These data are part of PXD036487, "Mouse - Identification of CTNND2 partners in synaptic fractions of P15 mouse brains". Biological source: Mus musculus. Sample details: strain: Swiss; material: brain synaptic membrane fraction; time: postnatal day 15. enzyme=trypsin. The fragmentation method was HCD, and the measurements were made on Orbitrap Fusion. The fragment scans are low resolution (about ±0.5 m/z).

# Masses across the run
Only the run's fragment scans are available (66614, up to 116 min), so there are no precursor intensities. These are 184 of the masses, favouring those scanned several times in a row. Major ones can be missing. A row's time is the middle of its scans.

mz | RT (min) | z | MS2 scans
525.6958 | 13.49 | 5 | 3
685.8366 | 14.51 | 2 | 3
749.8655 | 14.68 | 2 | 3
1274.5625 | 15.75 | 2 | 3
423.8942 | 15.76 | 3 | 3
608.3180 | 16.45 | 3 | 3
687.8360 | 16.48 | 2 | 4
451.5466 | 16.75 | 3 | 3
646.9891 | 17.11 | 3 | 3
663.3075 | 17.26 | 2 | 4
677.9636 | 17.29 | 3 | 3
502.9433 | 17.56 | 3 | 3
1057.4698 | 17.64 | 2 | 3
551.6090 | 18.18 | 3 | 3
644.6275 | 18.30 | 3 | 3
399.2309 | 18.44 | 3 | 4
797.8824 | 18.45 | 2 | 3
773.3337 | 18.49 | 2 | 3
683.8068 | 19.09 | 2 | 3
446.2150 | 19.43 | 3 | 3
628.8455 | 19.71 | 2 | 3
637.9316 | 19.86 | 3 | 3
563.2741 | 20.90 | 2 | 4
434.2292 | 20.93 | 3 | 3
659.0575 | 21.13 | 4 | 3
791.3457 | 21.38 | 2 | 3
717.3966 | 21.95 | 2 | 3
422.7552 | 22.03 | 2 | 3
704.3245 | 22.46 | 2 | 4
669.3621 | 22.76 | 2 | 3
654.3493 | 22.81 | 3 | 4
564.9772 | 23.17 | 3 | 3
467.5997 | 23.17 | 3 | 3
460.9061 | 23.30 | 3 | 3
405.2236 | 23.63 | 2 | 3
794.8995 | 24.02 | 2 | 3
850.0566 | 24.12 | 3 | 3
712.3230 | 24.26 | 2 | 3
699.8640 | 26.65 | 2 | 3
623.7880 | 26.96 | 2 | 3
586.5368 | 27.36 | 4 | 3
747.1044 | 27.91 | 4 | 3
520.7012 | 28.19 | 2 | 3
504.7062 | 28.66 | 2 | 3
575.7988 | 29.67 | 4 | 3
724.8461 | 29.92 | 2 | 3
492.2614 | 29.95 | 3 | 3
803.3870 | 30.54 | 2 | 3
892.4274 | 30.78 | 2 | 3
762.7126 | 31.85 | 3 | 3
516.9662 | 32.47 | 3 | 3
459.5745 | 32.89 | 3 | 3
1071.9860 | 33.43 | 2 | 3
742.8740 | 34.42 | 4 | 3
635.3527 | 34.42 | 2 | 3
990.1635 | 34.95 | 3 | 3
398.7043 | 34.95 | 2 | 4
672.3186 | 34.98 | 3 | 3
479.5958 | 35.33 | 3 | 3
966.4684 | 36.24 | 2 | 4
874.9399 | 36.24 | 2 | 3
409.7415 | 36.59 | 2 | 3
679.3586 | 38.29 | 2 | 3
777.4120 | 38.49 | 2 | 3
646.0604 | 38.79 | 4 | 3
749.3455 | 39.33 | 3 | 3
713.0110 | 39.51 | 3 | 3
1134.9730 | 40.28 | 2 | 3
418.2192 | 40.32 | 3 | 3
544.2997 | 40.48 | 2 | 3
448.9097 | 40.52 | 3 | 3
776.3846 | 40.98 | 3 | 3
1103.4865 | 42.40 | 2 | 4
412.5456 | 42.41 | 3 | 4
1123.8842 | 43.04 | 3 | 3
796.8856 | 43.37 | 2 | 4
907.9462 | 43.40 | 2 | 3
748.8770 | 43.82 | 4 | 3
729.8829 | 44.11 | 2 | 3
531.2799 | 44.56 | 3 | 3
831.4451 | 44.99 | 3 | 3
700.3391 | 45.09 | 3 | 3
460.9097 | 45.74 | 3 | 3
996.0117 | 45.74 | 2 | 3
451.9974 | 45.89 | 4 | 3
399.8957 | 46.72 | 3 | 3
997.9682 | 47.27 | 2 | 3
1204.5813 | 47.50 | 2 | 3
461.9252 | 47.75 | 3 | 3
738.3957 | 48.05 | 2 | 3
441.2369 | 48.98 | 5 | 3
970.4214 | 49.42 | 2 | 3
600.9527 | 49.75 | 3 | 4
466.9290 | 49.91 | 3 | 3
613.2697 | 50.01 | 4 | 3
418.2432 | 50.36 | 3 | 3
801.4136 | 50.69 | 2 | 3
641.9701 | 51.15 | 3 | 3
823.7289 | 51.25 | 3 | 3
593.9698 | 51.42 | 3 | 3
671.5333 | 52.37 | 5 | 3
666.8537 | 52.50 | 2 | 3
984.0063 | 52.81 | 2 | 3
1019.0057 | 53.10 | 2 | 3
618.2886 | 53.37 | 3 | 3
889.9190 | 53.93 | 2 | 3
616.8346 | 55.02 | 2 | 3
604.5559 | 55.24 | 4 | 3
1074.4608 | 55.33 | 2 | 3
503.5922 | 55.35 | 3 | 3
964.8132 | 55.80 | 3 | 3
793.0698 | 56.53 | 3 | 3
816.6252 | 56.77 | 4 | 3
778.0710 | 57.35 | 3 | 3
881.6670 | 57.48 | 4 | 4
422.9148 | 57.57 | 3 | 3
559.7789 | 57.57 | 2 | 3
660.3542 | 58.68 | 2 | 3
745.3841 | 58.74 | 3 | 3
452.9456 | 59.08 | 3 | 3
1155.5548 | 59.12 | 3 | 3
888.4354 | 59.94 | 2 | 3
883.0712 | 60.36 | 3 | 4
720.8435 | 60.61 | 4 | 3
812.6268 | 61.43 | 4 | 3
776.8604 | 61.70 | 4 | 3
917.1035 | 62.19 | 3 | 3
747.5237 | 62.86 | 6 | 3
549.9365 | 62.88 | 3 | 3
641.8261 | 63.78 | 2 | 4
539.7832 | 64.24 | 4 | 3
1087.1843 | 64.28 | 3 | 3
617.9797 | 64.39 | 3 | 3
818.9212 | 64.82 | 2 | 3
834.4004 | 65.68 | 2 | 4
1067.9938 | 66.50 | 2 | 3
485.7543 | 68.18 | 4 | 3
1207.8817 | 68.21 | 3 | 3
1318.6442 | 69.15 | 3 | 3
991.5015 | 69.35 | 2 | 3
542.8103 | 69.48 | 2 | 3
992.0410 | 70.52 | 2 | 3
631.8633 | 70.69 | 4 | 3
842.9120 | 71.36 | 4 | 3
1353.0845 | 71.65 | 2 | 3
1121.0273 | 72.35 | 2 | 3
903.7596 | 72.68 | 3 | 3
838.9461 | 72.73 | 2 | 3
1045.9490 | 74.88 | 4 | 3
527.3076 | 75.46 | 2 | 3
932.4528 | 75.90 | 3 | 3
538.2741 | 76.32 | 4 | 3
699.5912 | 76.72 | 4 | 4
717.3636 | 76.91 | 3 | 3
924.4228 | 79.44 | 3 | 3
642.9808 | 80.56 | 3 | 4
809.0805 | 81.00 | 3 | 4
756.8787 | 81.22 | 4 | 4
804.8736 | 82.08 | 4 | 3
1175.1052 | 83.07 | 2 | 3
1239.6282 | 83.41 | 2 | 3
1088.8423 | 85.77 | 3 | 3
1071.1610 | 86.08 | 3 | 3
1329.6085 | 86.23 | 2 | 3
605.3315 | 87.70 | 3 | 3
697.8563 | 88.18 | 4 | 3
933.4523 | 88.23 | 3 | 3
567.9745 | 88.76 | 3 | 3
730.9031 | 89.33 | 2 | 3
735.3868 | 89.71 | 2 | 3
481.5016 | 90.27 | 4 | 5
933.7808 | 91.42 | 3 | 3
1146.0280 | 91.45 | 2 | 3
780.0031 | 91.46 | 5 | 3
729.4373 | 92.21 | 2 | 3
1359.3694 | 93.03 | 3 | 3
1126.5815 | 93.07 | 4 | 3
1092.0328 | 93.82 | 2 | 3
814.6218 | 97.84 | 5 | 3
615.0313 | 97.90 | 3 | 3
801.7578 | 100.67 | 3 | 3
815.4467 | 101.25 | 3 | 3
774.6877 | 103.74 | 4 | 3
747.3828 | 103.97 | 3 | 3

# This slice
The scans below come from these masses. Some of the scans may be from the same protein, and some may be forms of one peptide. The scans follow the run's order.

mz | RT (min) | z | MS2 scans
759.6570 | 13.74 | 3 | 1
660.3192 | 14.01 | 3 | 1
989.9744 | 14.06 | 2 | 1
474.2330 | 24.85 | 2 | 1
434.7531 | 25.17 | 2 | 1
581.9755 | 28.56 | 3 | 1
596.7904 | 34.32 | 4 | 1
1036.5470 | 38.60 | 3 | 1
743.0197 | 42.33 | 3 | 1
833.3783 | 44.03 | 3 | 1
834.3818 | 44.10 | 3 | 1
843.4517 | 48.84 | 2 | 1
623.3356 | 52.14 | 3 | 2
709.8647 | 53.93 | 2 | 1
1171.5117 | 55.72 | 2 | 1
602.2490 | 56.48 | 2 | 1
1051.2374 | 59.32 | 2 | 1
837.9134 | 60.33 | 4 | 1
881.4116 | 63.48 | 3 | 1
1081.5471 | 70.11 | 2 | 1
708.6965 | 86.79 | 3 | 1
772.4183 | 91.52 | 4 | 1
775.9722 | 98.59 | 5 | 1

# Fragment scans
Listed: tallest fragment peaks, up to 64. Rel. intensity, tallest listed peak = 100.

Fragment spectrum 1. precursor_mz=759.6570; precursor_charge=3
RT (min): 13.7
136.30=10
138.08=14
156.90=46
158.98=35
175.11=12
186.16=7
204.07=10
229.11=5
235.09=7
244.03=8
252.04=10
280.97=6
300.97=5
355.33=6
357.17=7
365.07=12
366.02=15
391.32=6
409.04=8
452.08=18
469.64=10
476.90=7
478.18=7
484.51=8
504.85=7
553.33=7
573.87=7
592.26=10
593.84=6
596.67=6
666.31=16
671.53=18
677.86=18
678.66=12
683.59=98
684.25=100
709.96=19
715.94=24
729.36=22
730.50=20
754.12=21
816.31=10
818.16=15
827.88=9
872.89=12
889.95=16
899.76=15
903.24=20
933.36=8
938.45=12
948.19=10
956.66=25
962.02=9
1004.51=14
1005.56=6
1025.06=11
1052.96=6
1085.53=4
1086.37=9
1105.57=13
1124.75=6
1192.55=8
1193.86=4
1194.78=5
Assignment: MPHNQSQDFSTTSSHNSSER [99%]
Fragment ions:
mz,ion
175.11,y1
229.11,b2
391.32,y3
469.64,b8++
478.18,y4
553.33,y10++
592.26,y5
596.67,y11++
683.59,y18+++
729.36,y6
816.31,y7
899.76,y16++
938.45,b8
956.66,y17++
1004.51,y9
1005.56,y9 M+1
1025.06,y18++
1085.53,b9
1105.57,y10
1192.55,y11

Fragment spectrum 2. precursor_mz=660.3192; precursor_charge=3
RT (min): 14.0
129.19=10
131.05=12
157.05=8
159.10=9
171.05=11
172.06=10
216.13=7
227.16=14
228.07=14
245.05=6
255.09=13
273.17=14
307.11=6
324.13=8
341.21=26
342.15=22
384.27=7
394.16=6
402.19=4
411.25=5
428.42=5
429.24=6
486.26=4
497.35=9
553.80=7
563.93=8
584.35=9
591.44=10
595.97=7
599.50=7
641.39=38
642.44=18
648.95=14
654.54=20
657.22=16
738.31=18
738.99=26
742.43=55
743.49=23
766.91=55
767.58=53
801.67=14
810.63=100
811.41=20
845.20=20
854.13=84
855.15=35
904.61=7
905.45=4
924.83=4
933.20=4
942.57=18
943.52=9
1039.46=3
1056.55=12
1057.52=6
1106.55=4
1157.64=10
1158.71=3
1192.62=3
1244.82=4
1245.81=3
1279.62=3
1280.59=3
Assignment: GGGTSSGGSSSTNSLTGSRPPK [99%]
Fragment ions:
mz,ion
129.19,y1-H2O
171.05,y3++
227.16,y2-NH3
255.09,b4-H2O
273.17,b4
324.13,y3-NH3
341.21,y3
428.42,y8++
429.24,b6-H2O
486.26,b7-H2O
497.35,y4
553.80,b14-H2O++
584.35,y5
641.39,y6
642.44,y6 M+1
654.54,p-H2O+++
738.31,y15++
742.43,y7
743.49,y7 M+1
766.91,y16++
810.63,y17++
854.13,y18++
904.61,y19++
933.20,y20++
942.57,y9
943.52,y9 M+1
1056.55,y10
1057.52,y10 M+1
1106.55,b14-H2O
1157.64,y11
1158.71,y11 M+1
1244.82,y12
1245.81,y12 M+1

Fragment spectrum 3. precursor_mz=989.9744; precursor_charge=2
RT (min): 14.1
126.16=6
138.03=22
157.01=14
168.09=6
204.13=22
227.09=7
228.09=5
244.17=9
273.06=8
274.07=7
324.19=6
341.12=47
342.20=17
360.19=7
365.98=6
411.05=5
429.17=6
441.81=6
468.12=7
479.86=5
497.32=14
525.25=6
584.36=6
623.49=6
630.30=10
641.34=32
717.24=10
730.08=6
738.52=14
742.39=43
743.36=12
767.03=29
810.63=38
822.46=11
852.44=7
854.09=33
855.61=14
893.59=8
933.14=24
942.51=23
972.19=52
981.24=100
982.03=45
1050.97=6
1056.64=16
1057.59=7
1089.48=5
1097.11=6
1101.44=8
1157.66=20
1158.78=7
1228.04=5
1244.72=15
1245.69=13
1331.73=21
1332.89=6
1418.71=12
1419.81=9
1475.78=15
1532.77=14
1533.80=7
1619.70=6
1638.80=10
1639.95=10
The same neutral mass as scan 2, in a different charge state and at about the same time. The peaks in common include scan 2's y10, y11, y12, y15++, y16++, y17++, y18++ and y20++.
Assignment: GGGTSSGGSSSTNSLTGSRPPK [99%]
Fragment ions:
mz,ion
227.09,y2-NH3
244.17,y2
273.06,b4
324.19,y3-NH3
341.12,y3
360.19,b5
429.17,b6-H2O
497.32,y4
584.36,y5
630.30,b9-H2O
641.34,y6
717.24,b10-H2O
738.52,y15++
742.39,y7
743.36,y7 M+1
767.03,y16++
810.63,y17++
822.46,b11
854.09,y18++
855.61,y8
933.14,y20++
942.51,y9
981.24,p-H2O++
1056.64,y10
1057.59,y10 M+1
1157.66,y11
1158.78,y11 M+1
1244.72,y12
1245.69,y12 M+1
1331.73,y13
1332.89,y13 M+1
1418.71,y14
1419.81,y14 M+1
1475.78,y15
1532.77,y16
1533.80,y16 M+1
1619.70,y17
1638.80,b19
1639.95,b19 M+1

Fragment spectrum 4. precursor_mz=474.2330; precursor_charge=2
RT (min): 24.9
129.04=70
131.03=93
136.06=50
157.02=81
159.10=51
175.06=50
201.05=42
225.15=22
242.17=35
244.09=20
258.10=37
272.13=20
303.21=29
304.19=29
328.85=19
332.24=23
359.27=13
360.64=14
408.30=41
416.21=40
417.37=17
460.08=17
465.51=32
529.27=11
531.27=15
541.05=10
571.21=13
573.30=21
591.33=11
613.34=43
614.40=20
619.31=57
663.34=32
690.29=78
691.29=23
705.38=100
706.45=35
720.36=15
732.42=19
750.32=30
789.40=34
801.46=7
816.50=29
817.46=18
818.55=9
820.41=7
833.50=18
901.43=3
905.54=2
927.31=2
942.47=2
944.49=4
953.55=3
Assignment: SAVAWEER [70%]
Fragment ions:
mz,ion
131.03,a2
157.02,y1-H2O
175.06,y1
258.10,b3
304.19,y2
465.51,p-H2O++
619.31,y4
690.29,y5
691.29,y5 M+1
789.40,y6

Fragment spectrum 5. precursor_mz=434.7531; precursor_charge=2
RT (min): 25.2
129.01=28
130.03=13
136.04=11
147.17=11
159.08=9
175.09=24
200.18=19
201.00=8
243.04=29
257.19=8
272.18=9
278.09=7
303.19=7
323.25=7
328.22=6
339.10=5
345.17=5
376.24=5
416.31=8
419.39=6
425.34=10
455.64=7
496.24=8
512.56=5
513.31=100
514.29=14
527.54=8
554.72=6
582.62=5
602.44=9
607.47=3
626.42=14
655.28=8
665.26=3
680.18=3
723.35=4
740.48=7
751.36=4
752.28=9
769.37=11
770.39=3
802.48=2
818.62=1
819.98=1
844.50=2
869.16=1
Assignment: GANLPLQR [99%]
Fragment ions:
mz,ion
129.01,b2
175.09,y1
243.04,b3
257.19,y4++
303.19,y2
328.22,a4
339.10,b4-NH3
416.31,y3
496.24,y4-NH3
513.31,y4
514.29,y4 M+1
626.42,y5
723.35,y6-NH3
740.48,y6

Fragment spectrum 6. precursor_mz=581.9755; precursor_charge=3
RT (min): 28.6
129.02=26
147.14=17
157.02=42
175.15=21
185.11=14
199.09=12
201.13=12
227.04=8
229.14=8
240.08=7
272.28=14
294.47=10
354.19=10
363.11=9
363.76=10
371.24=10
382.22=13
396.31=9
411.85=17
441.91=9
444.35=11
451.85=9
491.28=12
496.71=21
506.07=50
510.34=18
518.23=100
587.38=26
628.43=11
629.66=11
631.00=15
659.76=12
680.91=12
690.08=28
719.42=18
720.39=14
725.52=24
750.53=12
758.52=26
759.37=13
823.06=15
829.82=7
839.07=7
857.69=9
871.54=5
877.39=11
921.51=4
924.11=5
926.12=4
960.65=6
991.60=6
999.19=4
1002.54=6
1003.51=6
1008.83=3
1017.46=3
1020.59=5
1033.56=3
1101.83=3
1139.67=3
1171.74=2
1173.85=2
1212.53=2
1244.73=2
Assignment: VEHEDRGPVPSGIPVR [99%]
Fragment ions:
mz,ion
157.02,y1-H2O
175.15,y1
201.13,a2
229.14,b2
354.19,y3-NH3
371.24,y3
451.85,b8-H2O++
491.28,b14+++
506.07,y14+++
510.34,b9++
518.23,b15-H2O+++
628.43,y6
631.00,b12++
680.91,y13-H2O++
690.08,y13++
725.52,y7
758.52,y14++
823.06,y15++
921.51,y9
960.65,y10-H2O
1002.54,b9-NH3

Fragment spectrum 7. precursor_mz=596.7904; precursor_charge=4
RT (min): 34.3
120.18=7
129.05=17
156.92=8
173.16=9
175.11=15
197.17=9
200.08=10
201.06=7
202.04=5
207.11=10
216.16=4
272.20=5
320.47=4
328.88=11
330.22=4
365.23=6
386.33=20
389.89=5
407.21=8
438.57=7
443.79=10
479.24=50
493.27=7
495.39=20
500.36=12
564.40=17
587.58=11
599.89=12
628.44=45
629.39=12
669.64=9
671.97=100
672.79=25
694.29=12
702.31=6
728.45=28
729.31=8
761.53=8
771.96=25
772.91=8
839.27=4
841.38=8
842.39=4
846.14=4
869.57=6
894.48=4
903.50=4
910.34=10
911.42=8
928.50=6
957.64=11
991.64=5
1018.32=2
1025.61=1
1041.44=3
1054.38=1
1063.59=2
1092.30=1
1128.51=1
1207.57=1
Assignment: NLHQSNFSLSGAQIDDNNPRR picked at isotope +1 [85%]
Fragment ions:
mz,ion
120.18,immonium F
175.11,y1
200.08,a2
328.88,y5++
365.23,b3
386.33,y6++
443.79,y7++
493.27,b4
500.36,y8++
564.40,y9++ or y15+++
599.89,y10++
628.44,y11++
671.97,y12++
694.29,b6
728.45,y13++
771.96,y14++
841.38,b7
842.39,b7 M+1
910.34,b8-H2O
928.50,b8
1041.44,b9
1128.51,b10

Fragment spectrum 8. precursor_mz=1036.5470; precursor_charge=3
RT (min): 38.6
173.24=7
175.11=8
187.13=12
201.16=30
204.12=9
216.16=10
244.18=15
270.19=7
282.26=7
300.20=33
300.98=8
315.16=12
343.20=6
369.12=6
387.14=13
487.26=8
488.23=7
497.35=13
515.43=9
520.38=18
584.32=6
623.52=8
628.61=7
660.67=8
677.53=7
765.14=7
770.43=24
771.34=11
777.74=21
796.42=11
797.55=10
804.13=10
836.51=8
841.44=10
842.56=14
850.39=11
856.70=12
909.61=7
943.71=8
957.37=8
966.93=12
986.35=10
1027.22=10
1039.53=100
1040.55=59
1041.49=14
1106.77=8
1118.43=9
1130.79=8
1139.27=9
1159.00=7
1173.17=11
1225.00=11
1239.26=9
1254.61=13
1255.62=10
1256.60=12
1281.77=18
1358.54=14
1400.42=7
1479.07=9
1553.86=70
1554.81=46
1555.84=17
Assignment: SLSGSTNTVSSEGVTKDSIPCLSVKTRPVR picked at isotope +2 [55%]
Fragment ions:
mz,ion
175.11,y1
201.16,b2
270.19,b3-H2O
850.39,y15++
1553.86,y14-NH3
1554.81,y14-NH3 M+1

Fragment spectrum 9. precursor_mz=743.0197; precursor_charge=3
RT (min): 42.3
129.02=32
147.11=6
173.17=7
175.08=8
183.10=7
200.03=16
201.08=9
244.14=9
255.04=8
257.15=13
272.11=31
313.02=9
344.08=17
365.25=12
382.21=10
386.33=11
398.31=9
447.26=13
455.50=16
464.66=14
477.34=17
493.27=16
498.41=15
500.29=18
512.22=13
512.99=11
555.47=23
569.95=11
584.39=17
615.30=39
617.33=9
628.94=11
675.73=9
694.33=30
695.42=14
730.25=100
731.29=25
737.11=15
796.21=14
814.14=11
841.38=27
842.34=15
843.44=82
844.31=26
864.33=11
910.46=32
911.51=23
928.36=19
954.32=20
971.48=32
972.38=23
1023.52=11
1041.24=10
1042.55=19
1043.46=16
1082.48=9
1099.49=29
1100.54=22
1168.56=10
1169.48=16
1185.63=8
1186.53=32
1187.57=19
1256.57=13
Assignment: NLHQSNFSLSGAQIDDNNPR [99%]
Fragment ions:
mz,ion
175.08,y1
183.10,b3++
272.11,y2
365.25,b3
386.33,y3
464.66,b8++
493.27,b4
500.29,y4
584.39,b11-H2O++
615.30,y5
628.94,b12++
694.33,b6
695.42,b6 M+1
730.25,y6
731.29,y6 M+1
737.11,p-H2O+++
841.38,b7
842.34,b7 M+1
843.44,y7
844.31,y7 M+1
864.33,b16++
910.46,b8-H2O
911.51,b8-H2O M+1
928.36,b8
971.48,y8
972.38,y8 M+1
1023.52,b9-H2O
1042.55,y9
1043.46,y9 M+1
1082.48,y10-NH3
1099.49,y10
1100.54,y10 M+1
1168.56,y11-H2O or b11-NH3
1169.48,y11-NH3
1185.63,b11
1186.53,y11
1187.57,y11 M+1
1256.57,b12

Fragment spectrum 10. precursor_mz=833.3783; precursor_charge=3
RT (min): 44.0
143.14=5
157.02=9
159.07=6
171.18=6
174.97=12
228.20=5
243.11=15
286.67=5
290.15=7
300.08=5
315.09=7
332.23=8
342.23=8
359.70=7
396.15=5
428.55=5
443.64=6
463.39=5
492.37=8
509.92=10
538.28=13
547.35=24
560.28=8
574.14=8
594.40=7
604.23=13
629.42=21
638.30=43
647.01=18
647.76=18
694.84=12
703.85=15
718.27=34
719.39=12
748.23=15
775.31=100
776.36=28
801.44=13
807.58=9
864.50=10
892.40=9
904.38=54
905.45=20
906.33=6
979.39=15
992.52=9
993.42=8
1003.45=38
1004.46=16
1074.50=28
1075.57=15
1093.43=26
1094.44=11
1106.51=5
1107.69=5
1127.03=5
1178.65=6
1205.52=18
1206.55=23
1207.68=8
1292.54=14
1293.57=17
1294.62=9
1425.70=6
Assignment: RNTSTSSSASGGLSMAVEGPEGMER [99%]
Fragment ions:
mz,ion
157.02,y1-H2O
174.97,y1
243.11,a2
359.70,y6++
547.35,b12++
560.28,b5
604.23,y5-NH3 or b13++
647.01,y12++
647.76,b14++
718.27,y6
719.39,y6 M+1
748.23,b16++
775.31,y7
776.36,y7 M+1
892.40,b9
904.38,y8
905.45,y8 M+1
979.39,b10
1003.45,y9
1004.46,y9 M+1
1074.50,y10
1075.57,y10 M+1
1093.43,b12
1094.44,b12 M+1
1205.52,y11
1206.55,b13
1207.68,b13 M+1
1292.54,y12
1293.57,b14
1294.62,b14 M+1

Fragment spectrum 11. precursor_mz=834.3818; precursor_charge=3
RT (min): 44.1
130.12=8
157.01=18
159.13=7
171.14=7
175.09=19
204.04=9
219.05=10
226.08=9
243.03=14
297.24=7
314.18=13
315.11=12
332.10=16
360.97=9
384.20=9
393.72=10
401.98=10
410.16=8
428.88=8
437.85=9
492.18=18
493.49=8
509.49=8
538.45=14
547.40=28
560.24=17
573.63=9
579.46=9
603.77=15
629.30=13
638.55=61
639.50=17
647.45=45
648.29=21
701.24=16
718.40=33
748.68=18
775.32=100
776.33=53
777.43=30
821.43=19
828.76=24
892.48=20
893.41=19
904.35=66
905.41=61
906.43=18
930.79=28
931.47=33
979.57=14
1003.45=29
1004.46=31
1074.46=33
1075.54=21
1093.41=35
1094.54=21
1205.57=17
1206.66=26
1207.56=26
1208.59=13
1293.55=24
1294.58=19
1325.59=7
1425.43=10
Assignment: RNTSTSSSASGGLSMAVEGPEGMER picked at isotope +3 [99%]
Fragment ions:
mz,ion
157.01,y1-H2O
175.09,y1
492.18,y4
538.45,b12-H2O++
547.40,b12++
560.24,b5
603.77,b13++
629.30,b6-H2O
647.45,b14++
701.24,y6-NH3
718.40,y6
748.68,b16++
775.32,y7
776.33,y7 M+1
821.43,b8
892.48,b9
904.35,y8
1003.45,y9
1074.46,y10
1075.54,y10 M+1
1093.41,b12
1094.54,b12 M+1
1205.57,y11
1206.66,b13
1293.55,b14
1294.58,b14 M+1

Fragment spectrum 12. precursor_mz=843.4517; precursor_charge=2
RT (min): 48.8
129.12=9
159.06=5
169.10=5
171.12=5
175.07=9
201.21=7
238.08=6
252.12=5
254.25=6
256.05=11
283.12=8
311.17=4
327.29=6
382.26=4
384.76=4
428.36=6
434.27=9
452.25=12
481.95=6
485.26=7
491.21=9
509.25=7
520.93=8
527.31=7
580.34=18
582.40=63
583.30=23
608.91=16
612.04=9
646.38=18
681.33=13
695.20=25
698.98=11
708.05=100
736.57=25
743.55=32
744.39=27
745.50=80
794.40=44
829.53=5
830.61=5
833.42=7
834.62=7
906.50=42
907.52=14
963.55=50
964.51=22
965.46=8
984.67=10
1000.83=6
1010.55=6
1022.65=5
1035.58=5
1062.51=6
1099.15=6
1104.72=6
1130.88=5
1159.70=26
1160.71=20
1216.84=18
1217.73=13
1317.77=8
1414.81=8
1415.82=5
Assignment: EAAPTGPVGPGAVPGPGVR [99%]
Fragment ions:
mz,ion
175.07,y1
201.21,b2
254.25,b3-H2O
428.36,y4
452.25,b5-H2O
485.26,y5
509.25,b6-H2O
527.31,b6
580.34,y13++
582.40,y6
583.30,y6 M+1
608.91,y14++
681.33,y7
698.98,y16-H2O++
708.05,y16++
743.55,y17++
834.62,p-H2O++
906.50,y10
907.52,y10 M+1
963.55,y11
964.51,y11 M+1
1062.51,y12
1104.72,b13
1159.70,y13
1160.71,y13 M+1
1216.84,y14
1217.73,y14 M+1
1317.77,y15
1414.81,y16
1415.82,y16 M+1

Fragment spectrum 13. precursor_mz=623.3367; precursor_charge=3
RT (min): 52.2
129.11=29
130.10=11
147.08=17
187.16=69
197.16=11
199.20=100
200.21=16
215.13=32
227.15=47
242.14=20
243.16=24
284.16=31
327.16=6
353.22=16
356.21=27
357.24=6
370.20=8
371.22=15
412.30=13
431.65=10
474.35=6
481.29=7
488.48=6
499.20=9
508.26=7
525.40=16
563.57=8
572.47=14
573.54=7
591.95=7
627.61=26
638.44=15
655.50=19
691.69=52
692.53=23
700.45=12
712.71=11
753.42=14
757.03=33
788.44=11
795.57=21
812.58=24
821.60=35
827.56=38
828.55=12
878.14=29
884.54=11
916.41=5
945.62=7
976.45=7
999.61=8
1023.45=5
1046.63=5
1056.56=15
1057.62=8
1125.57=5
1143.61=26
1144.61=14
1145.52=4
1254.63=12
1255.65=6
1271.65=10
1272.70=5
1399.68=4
Assignment: ILELQQSGDMDILKHK [99%]
Fragment ions:
mz,ion
129.11,y1-H2O
147.08,y1
199.20,a2
227.15,b2
284.16,y2
353.22,y9+++
356.21,b3
357.24,b3 M+1
412.30,y3
508.26,y4-NH3
525.40,y4
572.47,y10++
638.44,y5
700.45,y12++
753.42,y6
757.03,y13++
812.58,b7 or y14-H2O++
821.60,y14++
878.14,y15++
884.54,y7
999.61,y8
1056.56,y9
1057.62,y9 M+1
1125.57,y10-H2O
1143.61,y10
1144.61,y10 M+1
1254.63,y11-NH3
1255.65,y11-NH3 M+1
1271.65,y11
1272.70,y11 M+1
1399.68,y12

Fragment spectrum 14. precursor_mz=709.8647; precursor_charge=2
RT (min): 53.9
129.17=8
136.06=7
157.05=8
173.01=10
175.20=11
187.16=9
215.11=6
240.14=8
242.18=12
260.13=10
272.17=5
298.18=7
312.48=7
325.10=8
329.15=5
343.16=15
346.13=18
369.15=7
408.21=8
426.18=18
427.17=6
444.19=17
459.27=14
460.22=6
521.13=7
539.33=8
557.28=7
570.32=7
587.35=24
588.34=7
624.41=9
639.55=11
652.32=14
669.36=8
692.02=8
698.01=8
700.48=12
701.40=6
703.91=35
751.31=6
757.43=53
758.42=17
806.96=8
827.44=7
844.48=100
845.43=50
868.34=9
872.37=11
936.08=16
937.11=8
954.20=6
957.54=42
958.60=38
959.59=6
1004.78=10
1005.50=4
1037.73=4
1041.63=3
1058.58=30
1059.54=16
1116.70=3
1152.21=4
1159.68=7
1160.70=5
Assignment: DGSTTLSGIQLGNR [99%]
Fragment ions:
mz,ion
157.05,y1-H2O
173.01,b2
175.20,y1
242.18,b3-H2O
260.13,b3
272.17,y2-NH3
329.15,y3-NH3
343.16,b4-H2O
346.13,y3
444.19,b5-H2O
459.27,y4
460.22,y4 M+1
557.28,b6-H2O
570.32,y5-NH3
587.35,y5
588.34,y5 M+1
652.32,y13++
700.48,y6
757.43,y7
758.42,y7 M+1
827.44,y8-NH3
844.48,y8
845.43,y8 M+1
957.54,y9
1041.63,y10-NH3
1058.58,y10
1059.54,y10 M+1
1159.68,y11
1160.70,y11 M+1

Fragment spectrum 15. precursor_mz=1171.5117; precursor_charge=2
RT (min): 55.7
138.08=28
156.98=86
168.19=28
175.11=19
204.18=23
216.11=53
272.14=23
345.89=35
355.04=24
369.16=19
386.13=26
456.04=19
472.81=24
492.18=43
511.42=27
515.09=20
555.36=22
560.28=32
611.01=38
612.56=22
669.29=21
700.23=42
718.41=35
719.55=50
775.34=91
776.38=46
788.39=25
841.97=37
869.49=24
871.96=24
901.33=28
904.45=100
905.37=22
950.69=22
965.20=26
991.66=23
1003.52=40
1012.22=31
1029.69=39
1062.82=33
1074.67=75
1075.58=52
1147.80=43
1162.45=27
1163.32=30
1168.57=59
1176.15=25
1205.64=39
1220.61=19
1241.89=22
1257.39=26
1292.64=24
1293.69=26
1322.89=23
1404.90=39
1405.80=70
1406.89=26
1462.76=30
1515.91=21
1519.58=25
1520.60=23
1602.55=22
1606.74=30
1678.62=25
Against scan 10, this peptide measures about 156.10 Da lighter. Recurring here: that scan's y1, y6, y7, y8, y9, y10, y11 and y12.
Assignment: NTSTSSSASGGLSMAVEGPEGMER [99%]
Fragment ions:
mz,ion
175.11,y1
216.11,b2
386.13,b4-H2O
492.18,y4
560.28,b6-H2O
718.41,y6
775.34,y7
776.38,y7 M+1
904.45,y8
905.37,y8 M+1
1003.52,y9
1074.67,y10
1075.58,y10 M+1
1162.45,p-H2O++
1205.64,y11
1292.64,y12
1405.80,y13
1406.89,y13 M+1
1462.76,y14
1519.58,y15
1520.60,y15 M+1
1606.74,y16

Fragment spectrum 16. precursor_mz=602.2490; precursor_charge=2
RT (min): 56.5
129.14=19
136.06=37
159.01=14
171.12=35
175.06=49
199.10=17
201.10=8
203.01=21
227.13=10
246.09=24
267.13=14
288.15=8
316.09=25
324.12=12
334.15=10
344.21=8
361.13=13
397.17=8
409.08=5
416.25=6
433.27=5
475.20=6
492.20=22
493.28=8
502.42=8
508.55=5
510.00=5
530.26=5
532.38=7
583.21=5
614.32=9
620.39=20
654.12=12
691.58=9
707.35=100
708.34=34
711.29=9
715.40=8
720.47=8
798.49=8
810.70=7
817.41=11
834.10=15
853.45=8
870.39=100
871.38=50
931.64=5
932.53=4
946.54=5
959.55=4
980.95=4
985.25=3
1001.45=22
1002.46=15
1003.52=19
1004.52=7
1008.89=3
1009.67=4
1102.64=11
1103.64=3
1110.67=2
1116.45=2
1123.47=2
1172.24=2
Assignment: DSMYSQMWR [99%]
Fragment ions:
mz,ion
136.06,immonium Y
159.01,immonium W
175.06,y1 or a2
203.01,b2
316.09,b3-H2O
334.15,b3
344.21,y2-NH3
361.13,y2
475.20,y3-NH3
492.20,y3
493.28,y3 M+1
620.39,y4
707.35,y5
708.34,y5 M+1
853.45,y6-NH3
870.39,y6
871.38,y6 M+1
1001.45,y7
1002.46,y7 M+1

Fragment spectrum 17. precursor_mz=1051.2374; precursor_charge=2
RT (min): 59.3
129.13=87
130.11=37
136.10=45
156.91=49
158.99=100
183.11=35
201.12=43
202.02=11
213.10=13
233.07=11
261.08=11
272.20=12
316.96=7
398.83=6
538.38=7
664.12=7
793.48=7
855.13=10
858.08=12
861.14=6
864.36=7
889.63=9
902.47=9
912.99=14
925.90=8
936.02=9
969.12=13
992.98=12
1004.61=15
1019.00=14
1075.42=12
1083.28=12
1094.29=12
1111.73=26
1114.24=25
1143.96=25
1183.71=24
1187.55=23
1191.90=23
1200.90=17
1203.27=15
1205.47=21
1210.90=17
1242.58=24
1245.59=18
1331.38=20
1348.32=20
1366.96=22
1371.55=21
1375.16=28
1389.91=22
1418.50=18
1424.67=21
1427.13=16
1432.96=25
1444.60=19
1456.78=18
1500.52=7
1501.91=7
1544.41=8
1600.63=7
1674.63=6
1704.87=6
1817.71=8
Assignment: unknown

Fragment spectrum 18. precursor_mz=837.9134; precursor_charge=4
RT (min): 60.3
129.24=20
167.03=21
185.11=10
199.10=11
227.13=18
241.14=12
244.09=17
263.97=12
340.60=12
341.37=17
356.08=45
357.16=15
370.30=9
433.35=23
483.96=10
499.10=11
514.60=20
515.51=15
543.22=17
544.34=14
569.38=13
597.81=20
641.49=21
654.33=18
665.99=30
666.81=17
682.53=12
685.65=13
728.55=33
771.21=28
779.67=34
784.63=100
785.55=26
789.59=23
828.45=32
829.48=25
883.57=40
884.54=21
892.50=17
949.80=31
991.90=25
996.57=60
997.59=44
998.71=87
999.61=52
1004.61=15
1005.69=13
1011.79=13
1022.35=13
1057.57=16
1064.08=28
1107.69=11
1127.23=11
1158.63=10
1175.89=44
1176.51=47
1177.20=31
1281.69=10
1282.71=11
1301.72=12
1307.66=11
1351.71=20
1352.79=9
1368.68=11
Assignment: TRPTILGSGLPEEPDQSLSSPEEVFHSGHSR picked at isotope +2 [99%]
Fragment ions:
mz,ion
241.14,b2-NH3
244.09,y2-H2O
370.30,b7++
499.10,b10++
543.22,y5
569.38,b5
641.49,y11++
682.53,b6
728.55,y13++
784.63,y21+++
828.45,y15++
883.57,b9
884.54,b9 M+1
892.50,y16++
949.80,y17++
996.57,b10
997.59,b10 M+1
998.71,y18++
1176.51,y21++
1281.69,y11
1351.71,b13
1352.79,b13 M+1
1368.68,y12

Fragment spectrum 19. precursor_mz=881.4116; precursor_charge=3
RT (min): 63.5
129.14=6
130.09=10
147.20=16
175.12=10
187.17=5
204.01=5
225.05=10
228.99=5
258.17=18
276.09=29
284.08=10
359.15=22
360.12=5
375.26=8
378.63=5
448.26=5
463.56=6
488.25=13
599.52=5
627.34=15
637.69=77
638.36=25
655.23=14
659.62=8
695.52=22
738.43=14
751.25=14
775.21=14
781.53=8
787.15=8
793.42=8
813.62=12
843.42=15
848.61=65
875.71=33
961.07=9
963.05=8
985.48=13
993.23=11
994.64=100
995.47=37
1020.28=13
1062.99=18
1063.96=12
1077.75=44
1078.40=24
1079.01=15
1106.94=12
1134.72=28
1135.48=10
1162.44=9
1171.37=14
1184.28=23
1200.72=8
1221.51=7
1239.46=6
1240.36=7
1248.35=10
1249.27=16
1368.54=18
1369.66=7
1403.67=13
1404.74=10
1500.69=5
Assignment: DSVESHPTWVDDTRIDADDIVEK [99%]
Fragment ions:
mz,ion
129.14,y1-H2O
130.09,y1-NH3
147.20,y1
175.12,a2
258.17,y2-H2O
276.09,y2
284.08,b3-H2O
375.26,y3
488.25,y4
627.34,b11++ or a6
637.69,y11++
655.23,b6
695.52,y12++
793.42,y14-H2O++
813.62,b14++
843.42,y22+++
875.71,p-H2O+++
963.05,b17++
985.48,y17-H2O++
994.64,y17++
1020.28,b18++
1062.99,y18++
1077.75,b19++
1106.94,y19++
1134.72,b20++
1171.37,y20++
1184.28,b21++
1239.46,b22-H2O++
1248.35,b22++
1368.54,b12
1369.66,b12 M+1

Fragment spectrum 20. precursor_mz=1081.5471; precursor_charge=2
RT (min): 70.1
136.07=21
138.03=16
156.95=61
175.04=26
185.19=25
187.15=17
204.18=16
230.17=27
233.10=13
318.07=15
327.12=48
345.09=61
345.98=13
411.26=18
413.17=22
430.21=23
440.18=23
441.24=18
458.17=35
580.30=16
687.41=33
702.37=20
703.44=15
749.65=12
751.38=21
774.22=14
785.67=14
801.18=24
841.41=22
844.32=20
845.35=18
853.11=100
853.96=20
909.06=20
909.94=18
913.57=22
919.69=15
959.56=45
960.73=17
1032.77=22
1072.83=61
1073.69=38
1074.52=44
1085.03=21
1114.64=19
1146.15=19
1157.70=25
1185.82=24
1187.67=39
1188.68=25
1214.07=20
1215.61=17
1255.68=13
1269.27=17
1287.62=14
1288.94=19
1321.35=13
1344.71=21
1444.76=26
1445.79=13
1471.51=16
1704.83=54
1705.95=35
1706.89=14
Assignment: QTDIPYGTVLDSAVYQHVR [99%]
Fragment ions:
mz,ion
136.07,immonium Y
156.95,y1-H2O
175.04,y1
230.17,b2
327.12,b3-H2O
345.09,b3
411.26,y3
430.21,a4
440.18,b4-H2O
458.17,b4
702.37,y5
853.11,y15++
959.56,y8
960.73,y8 M+1
1072.83,p-H2O++
1074.52,y9
1187.67,y10
1188.68,y10 M+1
1444.76,y13
1445.79,y13 M+1
1704.83,y15
1705.95,y15 M+1

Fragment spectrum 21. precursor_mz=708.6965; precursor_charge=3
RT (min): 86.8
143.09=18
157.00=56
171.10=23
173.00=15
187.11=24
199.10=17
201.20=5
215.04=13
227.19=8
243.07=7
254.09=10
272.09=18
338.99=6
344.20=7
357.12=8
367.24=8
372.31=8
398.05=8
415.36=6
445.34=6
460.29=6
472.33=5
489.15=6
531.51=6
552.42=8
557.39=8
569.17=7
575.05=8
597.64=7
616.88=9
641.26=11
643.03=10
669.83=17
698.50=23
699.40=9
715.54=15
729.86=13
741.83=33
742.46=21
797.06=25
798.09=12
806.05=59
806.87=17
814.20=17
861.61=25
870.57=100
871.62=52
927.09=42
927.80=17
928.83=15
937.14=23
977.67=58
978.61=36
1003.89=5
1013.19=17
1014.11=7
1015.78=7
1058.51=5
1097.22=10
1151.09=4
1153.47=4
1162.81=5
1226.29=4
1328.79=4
Assignment: VATLEQSYEALCELAATRR [99%]
Fragment ions:
mz,ion
143.09,a2
157.00,y1-H2O
171.10,b2
254.09,b3-H2O
272.09,b3
344.20,y6++
367.24,b4-H2O
415.36,y3-NH3
552.42,y10++
557.39,y5-NH3
616.88,y11++
698.50,y12++
741.83,y13++
797.06,y14-H2O++
806.05,y14++
861.61,y15-H2O++
870.57,y15++
927.09,y16++
977.67,y17++
1013.19,y18++

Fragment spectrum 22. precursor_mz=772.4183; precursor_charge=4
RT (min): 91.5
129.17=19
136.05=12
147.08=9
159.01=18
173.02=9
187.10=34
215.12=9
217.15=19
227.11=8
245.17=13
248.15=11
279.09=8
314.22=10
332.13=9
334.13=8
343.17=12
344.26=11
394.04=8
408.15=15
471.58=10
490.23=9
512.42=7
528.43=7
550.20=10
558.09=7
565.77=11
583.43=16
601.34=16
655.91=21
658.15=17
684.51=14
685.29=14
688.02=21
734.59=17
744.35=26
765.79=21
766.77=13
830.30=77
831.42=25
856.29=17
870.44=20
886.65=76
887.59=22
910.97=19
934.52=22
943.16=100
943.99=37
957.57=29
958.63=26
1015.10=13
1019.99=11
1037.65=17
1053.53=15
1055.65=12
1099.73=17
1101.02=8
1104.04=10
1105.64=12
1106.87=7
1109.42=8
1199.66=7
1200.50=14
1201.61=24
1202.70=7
Assignment: RQWEDDPPNVHIIGNLPFSVSTPLIIK picked at isotope +1 [99%]
Fragment ions:
mz,ion
129.17,a1 or y1-H2O
147.08,y1
159.01,immonium W
187.10,y3++
583.43,y5
601.34,y11++
658.15,y12++
684.51,y6
688.02,b11++ or y19+++
744.35,b12++
830.30,b6
831.42,b6 M+1
870.44,y8
886.65,b15++
943.16,b16++
957.57,y9
1099.73,b19-H2O++
1201.61,y11 or b21++

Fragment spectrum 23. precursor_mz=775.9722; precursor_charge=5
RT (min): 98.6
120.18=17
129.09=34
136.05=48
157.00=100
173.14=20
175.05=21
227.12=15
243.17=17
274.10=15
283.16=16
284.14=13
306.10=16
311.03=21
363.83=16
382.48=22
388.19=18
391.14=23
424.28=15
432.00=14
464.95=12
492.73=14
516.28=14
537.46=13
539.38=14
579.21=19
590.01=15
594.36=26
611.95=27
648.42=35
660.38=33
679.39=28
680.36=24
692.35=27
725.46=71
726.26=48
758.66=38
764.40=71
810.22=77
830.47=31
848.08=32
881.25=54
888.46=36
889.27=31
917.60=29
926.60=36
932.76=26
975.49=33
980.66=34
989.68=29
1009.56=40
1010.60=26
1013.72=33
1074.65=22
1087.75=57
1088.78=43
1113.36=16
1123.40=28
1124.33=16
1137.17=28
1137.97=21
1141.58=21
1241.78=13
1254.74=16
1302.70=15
Assignment: IRDEDKESTFGYVHGVSGPVVTACDMAGAAMYELVR picked at isotope +2 [90%]
Fragment ions:
mz,ion
120.18,immonium F
136.05,immonium Y
157.00,y1-H2O
175.05,y1
274.10,y2
516.28,y4
537.46,b9++
679.39,y5
692.35,b19+++
725.46,b20+++
758.66,b21+++
810.22,y6
881.25,y7
888.46,b25+++
917.60,b16++
989.68,b18++
1009.56,y9
1010.60,y9 M+1
1087.75,b20++
1137.17,b21++

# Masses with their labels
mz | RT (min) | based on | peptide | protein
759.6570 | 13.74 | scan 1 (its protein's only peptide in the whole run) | MPHNQSQDFSTTSSHNSSER | Robo2 (rests on one peptide)
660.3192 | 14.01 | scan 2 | GGGTSSGGSSSTNSLTGSRPPK | Eeig1
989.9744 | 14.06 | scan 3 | GGGTSSGGSSSTNSLTGSRPPK | Eeig1
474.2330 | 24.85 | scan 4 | SAVAWEER (uncertain) | Sptbn2, if the peptide is right
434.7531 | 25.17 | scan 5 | GANLPLQR | Nyap1
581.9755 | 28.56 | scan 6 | VEHEDRGPVPSGIPVR | Nyap1
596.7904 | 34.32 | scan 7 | NLHQSNFSLSGAQIDDNNPRR picked at isotope +1 | Crmp1
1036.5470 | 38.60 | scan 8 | SLSGSTNTVSSEGVTKDSIPCLSVKTRPVR picked at isotope +2 (uncertain) | Stxbp5l, if the peptide is right
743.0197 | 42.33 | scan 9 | NLHQSNFSLSGAQIDDNNPR | Crmp1
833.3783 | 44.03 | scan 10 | RNTSTSSSASGGLSMAVEGPEGMER | Eeig1
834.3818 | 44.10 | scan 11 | RNTSTSSSASGGLSMAVEGPEGMER picked at isotope +3 | Eeig1
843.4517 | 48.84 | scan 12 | EAAPTGPVGPGAVPGPGVR | Nyap1
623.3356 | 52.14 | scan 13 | ILELQQSGDMDILKHK | Grid2
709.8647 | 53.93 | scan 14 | DGSTTLSGIQLGNR | Eeig1
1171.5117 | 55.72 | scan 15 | NTSTSSSASGGLSMAVEGPEGMER | Eeig1
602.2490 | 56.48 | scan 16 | DSMYSQMWR | Grid2
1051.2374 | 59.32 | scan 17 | unassigned | -
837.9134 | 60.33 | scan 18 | TRPTILGSGLPEEPDQSLSSPEEVFHSGHSR picked at isotope +2 | Eeig1
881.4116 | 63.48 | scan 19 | DSVESHPTWVDDTRIDADDIVEK | Eeig1
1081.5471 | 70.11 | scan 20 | QTDIPYGTVLDSAVYQHVR | Grid2
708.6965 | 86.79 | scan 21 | VATLEQSYEALCELAATRR | Sptbn2
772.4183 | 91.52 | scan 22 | RQWEDDPPNVHIIGNLPFSVSTPLIIK picked at isotope +1 | Tfb1m
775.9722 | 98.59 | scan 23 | IRDEDKESTFGYVHGVSGPVVTACDMAGAAMYELVR picked at isotope +2 | Atp6v1a

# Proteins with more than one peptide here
- Scans 2, 3, 10, 11, 14, 15, 18 and 19: 6 peptides of Early estrogen-induced gene 1 protein (Eeig1, Q78T81). These scans cover residues 177-229, 260-284, 318-340 and 365-378 of its 392 residues.
- Scans 5, 6 and 12: 3 peptides of Neuronal tyrosine-phosphorylated phosphoinositide-3-kinase adapter 1 (Nyap1, Q6PFX7). These scans cover residues 27-45, 183-190 and 662-677 of its 833 residues.
- Scans 7 and 9: 2 peptides of Dihydropyrimidinase-related protein 1 (Crmp1, P97427). These scans cover residues 533-553 of its 572 residues.
- Scans 13, 16 and 20: 3 peptides of Glutamate receptor ionotropic, delta-2 (Grid2, Q61625). These scans cover residues 674-692, 702-710 and 788-803 of its 1007 residues.